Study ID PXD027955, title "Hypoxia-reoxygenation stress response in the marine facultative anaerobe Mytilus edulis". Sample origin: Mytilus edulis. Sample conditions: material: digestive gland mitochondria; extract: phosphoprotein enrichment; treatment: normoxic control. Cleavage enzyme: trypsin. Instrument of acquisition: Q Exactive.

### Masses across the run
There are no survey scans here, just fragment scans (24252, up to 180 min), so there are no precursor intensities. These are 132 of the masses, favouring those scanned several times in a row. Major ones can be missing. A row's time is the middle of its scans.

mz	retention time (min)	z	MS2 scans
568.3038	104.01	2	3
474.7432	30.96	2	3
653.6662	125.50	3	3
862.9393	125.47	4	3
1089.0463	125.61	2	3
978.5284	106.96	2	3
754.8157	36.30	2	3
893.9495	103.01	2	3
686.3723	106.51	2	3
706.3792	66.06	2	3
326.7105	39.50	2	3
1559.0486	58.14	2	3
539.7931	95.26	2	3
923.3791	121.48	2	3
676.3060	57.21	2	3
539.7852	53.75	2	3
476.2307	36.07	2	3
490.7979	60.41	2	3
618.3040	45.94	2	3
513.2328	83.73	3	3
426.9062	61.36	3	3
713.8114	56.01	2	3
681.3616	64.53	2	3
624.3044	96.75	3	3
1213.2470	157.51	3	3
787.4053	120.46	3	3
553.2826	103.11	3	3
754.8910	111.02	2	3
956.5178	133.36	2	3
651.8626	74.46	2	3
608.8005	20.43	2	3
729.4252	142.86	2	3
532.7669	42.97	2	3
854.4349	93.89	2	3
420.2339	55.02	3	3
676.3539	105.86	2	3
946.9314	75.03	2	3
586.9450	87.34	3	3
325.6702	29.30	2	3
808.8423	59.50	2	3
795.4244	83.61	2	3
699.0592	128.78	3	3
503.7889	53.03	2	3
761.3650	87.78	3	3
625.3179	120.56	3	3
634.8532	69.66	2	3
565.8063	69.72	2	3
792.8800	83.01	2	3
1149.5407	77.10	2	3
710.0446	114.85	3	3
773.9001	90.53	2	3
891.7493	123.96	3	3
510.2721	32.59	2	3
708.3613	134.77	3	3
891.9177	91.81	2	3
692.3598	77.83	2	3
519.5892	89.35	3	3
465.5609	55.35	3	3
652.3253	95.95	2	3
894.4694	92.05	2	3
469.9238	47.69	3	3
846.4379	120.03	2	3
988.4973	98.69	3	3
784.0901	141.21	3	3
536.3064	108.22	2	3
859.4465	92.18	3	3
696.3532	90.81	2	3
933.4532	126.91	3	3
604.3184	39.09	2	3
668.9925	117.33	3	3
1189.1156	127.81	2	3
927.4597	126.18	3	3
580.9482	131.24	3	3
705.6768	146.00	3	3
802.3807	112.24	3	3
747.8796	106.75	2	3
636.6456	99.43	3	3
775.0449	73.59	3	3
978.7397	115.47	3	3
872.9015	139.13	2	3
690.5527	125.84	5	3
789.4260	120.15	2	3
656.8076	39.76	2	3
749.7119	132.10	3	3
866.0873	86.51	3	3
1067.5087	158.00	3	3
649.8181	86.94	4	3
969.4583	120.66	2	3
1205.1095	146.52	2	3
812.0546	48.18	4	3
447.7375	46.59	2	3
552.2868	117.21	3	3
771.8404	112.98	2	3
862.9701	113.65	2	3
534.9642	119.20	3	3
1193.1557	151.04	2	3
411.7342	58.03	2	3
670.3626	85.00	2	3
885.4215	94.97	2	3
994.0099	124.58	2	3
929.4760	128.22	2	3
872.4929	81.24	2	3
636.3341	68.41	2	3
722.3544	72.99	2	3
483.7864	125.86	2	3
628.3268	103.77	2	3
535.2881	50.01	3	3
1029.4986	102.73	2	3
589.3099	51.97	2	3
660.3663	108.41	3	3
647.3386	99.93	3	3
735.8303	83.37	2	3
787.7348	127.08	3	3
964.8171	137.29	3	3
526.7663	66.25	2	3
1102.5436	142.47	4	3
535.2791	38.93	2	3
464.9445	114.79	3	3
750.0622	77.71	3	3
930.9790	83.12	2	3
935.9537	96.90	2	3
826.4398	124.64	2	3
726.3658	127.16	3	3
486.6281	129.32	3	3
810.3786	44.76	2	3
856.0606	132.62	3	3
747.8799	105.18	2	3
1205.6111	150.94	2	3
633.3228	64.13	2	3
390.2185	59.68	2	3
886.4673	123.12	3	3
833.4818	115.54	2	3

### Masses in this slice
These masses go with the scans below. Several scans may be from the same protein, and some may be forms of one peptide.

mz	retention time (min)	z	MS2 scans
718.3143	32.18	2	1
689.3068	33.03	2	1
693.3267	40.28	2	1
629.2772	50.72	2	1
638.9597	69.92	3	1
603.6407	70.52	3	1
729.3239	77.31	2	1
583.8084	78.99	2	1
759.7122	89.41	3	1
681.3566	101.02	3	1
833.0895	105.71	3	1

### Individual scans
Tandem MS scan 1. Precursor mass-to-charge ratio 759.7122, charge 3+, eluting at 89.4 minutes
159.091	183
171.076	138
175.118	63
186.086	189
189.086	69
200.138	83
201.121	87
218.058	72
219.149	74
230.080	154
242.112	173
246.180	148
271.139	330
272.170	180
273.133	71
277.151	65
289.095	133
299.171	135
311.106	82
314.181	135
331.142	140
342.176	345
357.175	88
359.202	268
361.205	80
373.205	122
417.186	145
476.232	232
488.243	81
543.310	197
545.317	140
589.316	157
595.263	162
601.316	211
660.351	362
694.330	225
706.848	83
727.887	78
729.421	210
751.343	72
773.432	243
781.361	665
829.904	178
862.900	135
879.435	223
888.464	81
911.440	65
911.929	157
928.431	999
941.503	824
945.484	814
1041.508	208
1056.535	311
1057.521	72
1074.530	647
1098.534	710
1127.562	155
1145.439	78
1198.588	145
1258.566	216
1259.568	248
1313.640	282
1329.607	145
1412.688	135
Best candidate: GVNAIVYM[Oxidation]VDAADPDKIEPSR picked at isotope +1 98%
Source protein: ARL8 (MEDL_24368, A0A8S3RLN9)
Assignments:
- y1, 175.12
- y3, 359.20
- y4, 488.24
- y5, 601.32
- y6, 729.42
- y8, 941.50
- y9, 1056.54
- y10, 1127.56
- y11, 1198.59
- y12, 1313.64
- y13, 1412.69
- y13++, 706.85
- y16++, 911.44
- b3, 271.14
- b4, 342.18
- y16-CH4SO++, 879.44
- b9-H2O, 945.48
- a4, 314.18
- internal-NAI, 299.17
- internal-VDAA, 357.18

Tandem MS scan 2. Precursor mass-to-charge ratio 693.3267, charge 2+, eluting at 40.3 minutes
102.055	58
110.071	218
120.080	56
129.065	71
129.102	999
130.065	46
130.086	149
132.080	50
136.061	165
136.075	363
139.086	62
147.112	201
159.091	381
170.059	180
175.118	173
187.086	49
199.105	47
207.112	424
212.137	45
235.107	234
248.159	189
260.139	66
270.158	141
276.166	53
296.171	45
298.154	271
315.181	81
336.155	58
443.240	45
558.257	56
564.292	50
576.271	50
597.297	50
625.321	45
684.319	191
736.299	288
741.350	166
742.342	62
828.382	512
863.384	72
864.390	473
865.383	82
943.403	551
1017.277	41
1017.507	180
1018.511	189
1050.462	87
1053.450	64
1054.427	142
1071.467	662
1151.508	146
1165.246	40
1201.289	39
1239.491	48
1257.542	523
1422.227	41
Best candidate: KWQDSGSSFSTR 99%
Source protein: C2H2-type domain-containing protein (MEDL_7417, A0A8S3QA88)
Assignments:
- y1, 175.12
- y2, 276.17
- y5, 597.30
- y6, 684.32
- y7, 741.35
- y8, 828.38
- y9, 943.40
- y10, 1071.47
- y11, 1257.54
- b2, 315.18
- b3, 443.24
- b4, 558.26
- y10-H2O, 1053.45
- y10-NH3, 1054.43
- b2-NH3, 298.15
- internal-SF-CO, 207.11
- internal-SF, 235.11
- internal-FST, 336.16
- F immonium, 120.08
- W immonium, 159.09

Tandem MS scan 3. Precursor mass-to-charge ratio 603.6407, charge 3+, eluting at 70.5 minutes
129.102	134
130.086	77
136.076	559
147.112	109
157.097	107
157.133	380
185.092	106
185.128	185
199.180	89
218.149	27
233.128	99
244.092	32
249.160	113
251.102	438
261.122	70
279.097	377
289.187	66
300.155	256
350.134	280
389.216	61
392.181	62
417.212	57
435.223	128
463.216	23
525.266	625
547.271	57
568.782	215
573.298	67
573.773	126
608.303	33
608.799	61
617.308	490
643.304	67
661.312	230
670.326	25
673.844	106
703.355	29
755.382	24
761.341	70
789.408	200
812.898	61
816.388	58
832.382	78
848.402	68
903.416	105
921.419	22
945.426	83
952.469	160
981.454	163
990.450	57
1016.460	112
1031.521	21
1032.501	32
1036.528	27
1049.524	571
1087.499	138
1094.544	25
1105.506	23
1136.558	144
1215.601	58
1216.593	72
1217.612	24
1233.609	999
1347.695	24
Best candidate: LADYIPSPYKNEEAAK 99%
Source protein: CYC1 (MEDL_29731, A0A8S3S9P6)
Assignments:
- y1, 147.11
- y2, 218.15
- y3, 289.19
- y5, 547.27
- y6, 661.31
- y7, 789.41
- y8, 952.47
- y9, 1049.52
- y9++, 525.27
- y10, 1136.56
- y10++, 568.78
- y11, 1233.61
- y11++, 617.31
- y12++, 673.84
- y13++, 755.38
- y14++, 812.90
- b2, 185.13
- b3, 300.16
- b4, 463.22
- y1-H2O, 129.10
- y1-NH3, 130.09
- y6-H2O, 643.30
- y9-H2O, 1031.52
- y9-NH3, 1032.50
- y11-H2O, 1215.60
- y11-NH3, 1216.59
- y11-H2O++, 608.30
- y11-NH3++, 608.80
- a2, 157.13
- a4, 435.22
- internal-PS-CO, 157.10
- internal-PS, 185.09
- internal-PY-CO, 233.13
- internal-NE, 244.09
- internal-DY-CO, 251.10
- internal-PY, 261.12
- internal-DY, 279.10
- internal-ADY, 350.13
- internal-PYK, 389.22
- internal-DYI, 392.18
- internal-PSPYK, 573.30
- internal-PYKNEE, 761.34
- Y immonium, 136.08

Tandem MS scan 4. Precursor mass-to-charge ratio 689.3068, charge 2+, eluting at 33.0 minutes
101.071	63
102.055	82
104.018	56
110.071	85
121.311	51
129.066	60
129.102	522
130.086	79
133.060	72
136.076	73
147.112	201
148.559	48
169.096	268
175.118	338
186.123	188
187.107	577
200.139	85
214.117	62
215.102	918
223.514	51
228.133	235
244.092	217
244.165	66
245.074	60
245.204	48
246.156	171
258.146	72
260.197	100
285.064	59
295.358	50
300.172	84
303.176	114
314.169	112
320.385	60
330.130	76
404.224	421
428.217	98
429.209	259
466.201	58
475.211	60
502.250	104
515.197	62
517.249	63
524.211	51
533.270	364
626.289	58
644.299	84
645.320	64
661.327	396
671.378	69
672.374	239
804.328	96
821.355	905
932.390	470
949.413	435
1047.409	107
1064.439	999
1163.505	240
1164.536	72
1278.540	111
Best candidate: VDVDQC[Carbamidomethyl]QETGAR 99%
Source protein: Thioredoxin-like protein 1 (MEDL_10218, A0A8S3QJ24)
Assignments:
- y1, 175.12
- y2, 246.16
- y3, 303.18
- y4, 404.22
- y5, 533.27
- y6, 661.33
- y7, 821.36
- y8, 949.41
- y8++, 475.21
- y9, 1064.44
- y10, 1163.51
- y11, 1278.54
- b2, 215.10
- b3, 314.17
- y6-NH3, 644.30
- y7-NH3, 804.33
- y8-NH3, 932.39
- y8-H2O++, 466.20
- y9-NH3, 1047.41
- y9-NH3++, 524.21
- a2, 187.11
- internal-GA, 129.07
- internal-DQ, 244.09
- internal-DVD, 330.13
- Q immonium, 101.07
- E immonium, 102.06

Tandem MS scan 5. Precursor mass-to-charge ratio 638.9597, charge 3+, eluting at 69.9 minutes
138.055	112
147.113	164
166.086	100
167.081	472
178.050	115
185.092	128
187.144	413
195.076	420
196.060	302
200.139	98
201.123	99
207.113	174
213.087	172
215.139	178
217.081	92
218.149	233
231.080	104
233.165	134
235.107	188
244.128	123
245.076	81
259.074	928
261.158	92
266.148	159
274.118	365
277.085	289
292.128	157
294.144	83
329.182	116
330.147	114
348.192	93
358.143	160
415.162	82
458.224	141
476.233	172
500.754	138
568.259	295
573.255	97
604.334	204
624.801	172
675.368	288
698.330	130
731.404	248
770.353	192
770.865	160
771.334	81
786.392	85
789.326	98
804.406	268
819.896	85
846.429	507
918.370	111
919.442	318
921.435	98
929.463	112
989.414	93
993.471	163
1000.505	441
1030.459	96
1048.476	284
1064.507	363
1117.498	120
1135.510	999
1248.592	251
Best candidate: EM[Oxidation]VGSFLSEDEAKEEAK 99%
Source protein: CYC1 (MEDL_29731, A0A8S3S9P6)
Assignments:
- y1, 147.11
- y2, 218.15
- y4, 476.23
- y5, 604.33
- y6, 675.37
- y7, 804.41
- y8, 919.44
- y9, 1048.48
- y10, 1135.51
- y10++, 568.26
- y11, 1248.59
- y11++, 624.80
- y12++, 698.33
- y14++, 770.35
- y15++, 819.90
- b2, 277.09
- y2-H2O, 200.14
- y2-NH3, 201.12
- y3-H2O, 329.18
- y4-H2O, 458.22
- y7-H2O, 786.39
- y9-H2O, 1030.46
- y10-H2O, 1117.50
- b2-CH4SO, 213.09
- b2-H2O, 259.07
- b3-H2O, 358.14
- b4-H2O, 415.16
- internal-SF-CO, 207.11
- internal-SE, 217.08
- internal-FL-CO, 233.17
- internal-SF, 235.11
- internal-VGS, 244.13
- internal-ED, 245.08
- internal-FL, 261.16
- internal-GSF-H2O, 274.12
- internal-GSF, 292.13
- internal-SFL, 348.19

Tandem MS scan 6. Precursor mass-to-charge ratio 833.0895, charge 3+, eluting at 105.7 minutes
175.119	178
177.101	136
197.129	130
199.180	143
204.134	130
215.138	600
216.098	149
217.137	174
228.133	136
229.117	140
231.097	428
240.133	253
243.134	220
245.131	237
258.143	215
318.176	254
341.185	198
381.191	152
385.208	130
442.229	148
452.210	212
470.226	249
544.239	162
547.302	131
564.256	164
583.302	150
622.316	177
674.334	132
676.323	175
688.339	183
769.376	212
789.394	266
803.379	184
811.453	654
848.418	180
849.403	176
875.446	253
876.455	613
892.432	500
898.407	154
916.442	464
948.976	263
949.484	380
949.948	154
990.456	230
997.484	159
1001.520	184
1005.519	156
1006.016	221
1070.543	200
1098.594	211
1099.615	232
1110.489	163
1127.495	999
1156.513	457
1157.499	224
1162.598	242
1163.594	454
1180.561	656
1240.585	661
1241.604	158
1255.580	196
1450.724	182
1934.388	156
Best candidate: GSLTEILTSQNILHETAQNENGK 90%
Source protein: BLOC1S6 (MEDL_50677, A0A8S3U400)
Assignments:
- y2, 204.13
- y3, 318.18
- y9, 990.46
- y10, 1127.50
- y10++, 564.26
- y11, 1240.59
- y16++, 892.43
- y17++, 948.98
- y18++, 1005.52
- b3, 258.14
- y5-NH3, 544.24
- y10-NH3, 1110.49
- y14-H2O++, 789.39
- b3-H2O, 240.13
- b4-H2O, 341.19
- b5-H2O, 470.23
- b6-H2O, 583.30
- y17++ iso1, 949.48
- y18++ iso1, 1006.02

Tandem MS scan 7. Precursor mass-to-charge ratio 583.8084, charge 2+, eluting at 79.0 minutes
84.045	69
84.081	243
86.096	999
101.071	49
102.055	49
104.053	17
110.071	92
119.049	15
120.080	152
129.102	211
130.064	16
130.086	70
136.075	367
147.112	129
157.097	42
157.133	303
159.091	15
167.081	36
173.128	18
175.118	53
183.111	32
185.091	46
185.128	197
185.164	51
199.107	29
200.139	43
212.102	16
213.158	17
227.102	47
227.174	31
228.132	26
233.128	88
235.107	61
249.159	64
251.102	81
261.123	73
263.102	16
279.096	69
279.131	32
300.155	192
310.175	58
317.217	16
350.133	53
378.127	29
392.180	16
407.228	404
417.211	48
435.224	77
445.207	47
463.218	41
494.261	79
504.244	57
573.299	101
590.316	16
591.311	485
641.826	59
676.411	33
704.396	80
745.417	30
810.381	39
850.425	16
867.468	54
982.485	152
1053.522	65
Against scan 3, the neutral mass is about 642.30 Da lighter. Shared peaks include that scan's b2, b3, b4 and y1. Shifted by that mass: scan 3's y8 to 310.18 (y2 here), y9 to 407.23 (y3 here), y10 to 494.26 (y4 here), y11 to 591.31 (y5 here).
Best candidate: LADYIPSPYK 99%
Source protein: CYC1 (MEDL_29731, A0A8S3S9P6)
Assignments:
- y1, 147.11
- y2, 310.18
- y3, 407.23
- y4, 494.26
- y5, 591.31
- y6, 704.40
- y8, 982.49
- y9, 1053.52
- b2, 185.13
- b3, 300.16
- b4, 463.22
- y1-H2O, 129.10
- y1-NH3, 130.09
- y5-H2O, 573.30
- y7-NH3, 850.43
- b4-H2O, 445.21
- a2, 157.13
- a4, 435.22
- internal-PS-CO, 157.10
- internal-PS-H2O, 167.08
- internal-PS, 185.09
- internal-PY-CO, 233.13
- internal-DY-CO, 251.10
- internal-PY, 261.12
- internal-DY, 279.10
- internal-ADY, 350.13
- internal-DYI, 392.18
- K-NH3 immonium, 84.08
- L/I immonium, 86.10
- Y immonium, 136.08

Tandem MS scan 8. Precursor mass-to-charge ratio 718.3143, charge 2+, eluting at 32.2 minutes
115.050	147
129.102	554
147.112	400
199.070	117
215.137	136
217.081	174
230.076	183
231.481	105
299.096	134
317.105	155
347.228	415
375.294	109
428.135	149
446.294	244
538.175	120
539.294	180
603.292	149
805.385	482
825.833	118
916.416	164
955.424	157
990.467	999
Best candidate: GGDSEGQEDDVTVK 99%
Source protein: Thioredoxin-like protein 1 (MEDL_10218, A0A8S3QJ24)
Assignments:
- y1, 147.11
- y3, 347.23
- y4, 446.29
- y7, 805.39
- y9, 990.47
- b2, 115.05
- b3, 230.08
- b4, 317.11
- y1-H2O, 129.10
- y8-NH3, 916.42
- b4-H2O, 299.10
- b5-H2O, 428.14
- internal-SE-H2O, 199.07
- internal-SE, 217.08

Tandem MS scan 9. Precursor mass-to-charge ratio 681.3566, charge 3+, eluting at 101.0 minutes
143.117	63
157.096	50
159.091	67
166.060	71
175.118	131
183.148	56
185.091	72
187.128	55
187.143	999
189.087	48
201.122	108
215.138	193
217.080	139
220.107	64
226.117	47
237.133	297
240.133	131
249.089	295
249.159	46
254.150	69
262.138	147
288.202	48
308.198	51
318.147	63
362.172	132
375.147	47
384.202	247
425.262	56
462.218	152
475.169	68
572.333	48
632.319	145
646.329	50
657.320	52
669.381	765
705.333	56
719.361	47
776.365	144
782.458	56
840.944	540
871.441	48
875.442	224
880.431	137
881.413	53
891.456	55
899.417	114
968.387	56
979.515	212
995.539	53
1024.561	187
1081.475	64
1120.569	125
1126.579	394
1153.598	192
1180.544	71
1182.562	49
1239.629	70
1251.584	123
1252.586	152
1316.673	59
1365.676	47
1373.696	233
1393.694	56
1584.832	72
Best candidate: M[Oxidation]TLPPLGYEGGQIPFHIR 99%
Source protein: Large ribosomal subunit protein uL15m (MEDL_67287, A0A8S3VDF7)
Assignments:
- y1, 175.12
- y2, 288.20
- y3, 425.26
- y4, 572.33
- y5, 669.38
- y6, 782.46
- y9, 1024.56
- y10, 1153.60
- y11, 1316.67
- y15++, 840.94
- b2, 249.09
- b3, 362.17
- b2-CH4SO, 185.09
- b8-H2O, 871.44
- internal-LPP, 308.20
- internal-PPLGYE, 657.32

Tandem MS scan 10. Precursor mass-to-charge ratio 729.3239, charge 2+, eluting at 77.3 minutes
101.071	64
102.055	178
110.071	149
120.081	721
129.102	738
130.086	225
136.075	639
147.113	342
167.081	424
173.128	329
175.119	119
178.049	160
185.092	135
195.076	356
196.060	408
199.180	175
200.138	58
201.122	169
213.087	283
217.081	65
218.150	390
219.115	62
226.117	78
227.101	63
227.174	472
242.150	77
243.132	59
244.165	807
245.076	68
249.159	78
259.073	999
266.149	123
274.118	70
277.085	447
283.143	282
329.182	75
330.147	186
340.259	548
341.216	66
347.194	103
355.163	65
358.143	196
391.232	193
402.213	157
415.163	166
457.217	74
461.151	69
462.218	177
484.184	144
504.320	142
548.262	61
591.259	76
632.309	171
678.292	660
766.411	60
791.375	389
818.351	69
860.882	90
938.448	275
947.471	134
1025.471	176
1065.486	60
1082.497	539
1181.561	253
Compared with scan 5, the neutral mass is about 457.22 Da lighter. The peaks in common include that scan's b2, y1 and y2. Shifted by that mass: that scan's y8 to 462.22 (y4 here), y9 to 591.26 (y5 here), y10 to 678.29 (y6 here), y11 to 791.38 (y7 here).
Best candidate: EM[Oxidation]VGSFLSEDEAK 99%
Source protein: CYC1 (MEDL_29731, A0A8S3S9P6)
Assignments:
- y1, 147.11
- y2, 218.15
- y3, 347.19
- y4, 462.22
- y5, 591.26
- y6, 678.29
- y7, 791.38
- y8, 938.45
- y9, 1025.47
- y10, 1082.50
- y11, 1181.56
- b2, 277.09
- y1-H2O, 129.10
- y1-NH3, 130.09
- y2-H2O, 200.14
- y2-NH3, 201.12
- y3-H2O, 329.18
- b2-CH4SO, 213.09
- b2-H2O, 259.07
- b3-H2O, 358.14
- b4-H2O, 415.16
- a1, 102.06
- internal-SE, 217.08
- internal-ED, 245.08
- internal-SEDE, 461.15
- F immonium, 120.08

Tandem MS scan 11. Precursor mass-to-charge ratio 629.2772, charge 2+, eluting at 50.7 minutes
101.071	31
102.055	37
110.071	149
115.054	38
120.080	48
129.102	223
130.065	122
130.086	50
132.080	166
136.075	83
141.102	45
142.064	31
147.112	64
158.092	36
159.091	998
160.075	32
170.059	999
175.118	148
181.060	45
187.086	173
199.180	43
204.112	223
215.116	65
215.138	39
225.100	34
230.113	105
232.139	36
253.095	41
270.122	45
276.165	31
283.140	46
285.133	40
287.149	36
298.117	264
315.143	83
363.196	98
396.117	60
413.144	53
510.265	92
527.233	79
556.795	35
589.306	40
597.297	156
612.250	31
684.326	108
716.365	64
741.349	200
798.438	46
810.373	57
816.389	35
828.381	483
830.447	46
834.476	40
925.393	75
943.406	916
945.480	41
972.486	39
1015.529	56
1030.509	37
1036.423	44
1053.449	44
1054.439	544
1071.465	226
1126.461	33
Relative to scan 2, this peptide measures about 128.10 Da lighter. Shared peaks include that scan's y1, y2, y5, y6, y7, y8, y9 and y10. Moved by the same mass: scan 2's b3 to 315.14 (b2 here).
Best candidate: WQDSGSSFSTR 99%
Source protein: C2H2-type domain-containing protein (MEDL_7417, A0A8S3QA88)
Assignments:
- y1, 175.12
- y2, 276.17
- y3, 363.20
- y4, 510.27
- y5, 597.30
- y6, 684.33
- y7, 741.35
- y8, 828.38
- y9, 943.41
- y10, 1071.47
- b2, 315.14
- y1-NH3, 158.09
- y8-H2O, 810.37
- y9-H2O, 925.39
- y10-H2O, 1053.45
- y10-NH3, 1054.44
- y10-H2O++, 527.23
- b2-NH3, 298.12
- b3-NH3, 413.14
- a2, 287.15
- Q immonium, 101.07
- F immonium, 120.08
- W immonium, 159.09

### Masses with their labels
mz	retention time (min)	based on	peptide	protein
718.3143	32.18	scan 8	GGDSEGQEDDVTVK	Thioredoxin-like protein 1 (A0A8S3QJ24)
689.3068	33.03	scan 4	VDVDQC[Carbamidomethyl]QETGAR	Thioredoxin-like protein 1 (A0A8S3QJ24)
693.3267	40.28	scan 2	KWQDSGSSFSTR	C2H2-type domain-containing protein (A0A8S3QA88)
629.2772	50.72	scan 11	WQDSGSSFSTR	C2H2-type domain-containing protein (A0A8S3QA88)
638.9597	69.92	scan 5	EM[Oxidation]VGSFLSEDEAKEEAK	CYC1 (A0A8S3S9P6)
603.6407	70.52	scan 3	LADYIPSPYKNEEAAK	CYC1 (A0A8S3S9P6)
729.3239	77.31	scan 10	EM[Oxidation]VGSFLSEDEAK	CYC1 (A0A8S3S9P6)
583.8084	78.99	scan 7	LADYIPSPYK	CYC1 (A0A8S3S9P6)
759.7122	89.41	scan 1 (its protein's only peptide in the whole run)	GVNAIVYM[Oxidation]VDAADPDKIEPSR picked at isotope +1	ARL8 (A0A8S3RLN9) (rests on one peptide)
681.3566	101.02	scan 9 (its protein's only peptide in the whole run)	M[Oxidation]TLPPLGYEGGQIPFHIR	Large ribosomal subunit protein uL15m (A0A8S3VDF7) (rests on one peptide)
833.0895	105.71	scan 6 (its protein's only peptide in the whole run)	GSLTEILTSQNILHETAQNENGK	BLOC1S6 (A0A8S3U400) (rests on one peptide)

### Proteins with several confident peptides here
- Scans 2 and 11: 2 peptides of C2H2-type domain-containing protein (MEDL_7417, A0A8S3QA88). These scans cover residues 953-964 of its 988 residues.
- Scans 3, 5, 7 and 10: 4 peptides of CYC1 (MEDL_29731, A0A8S3S9P6). These scans cover residues 114-130 and 151-166 of its 305 residues.
- Scans 4 and 8: 2 peptides of Thioredoxin-like protein 1 (MEDL_10218, A0A8S3QJ24). These scans cover residues 496-507 and 545-558 of its 726 residues.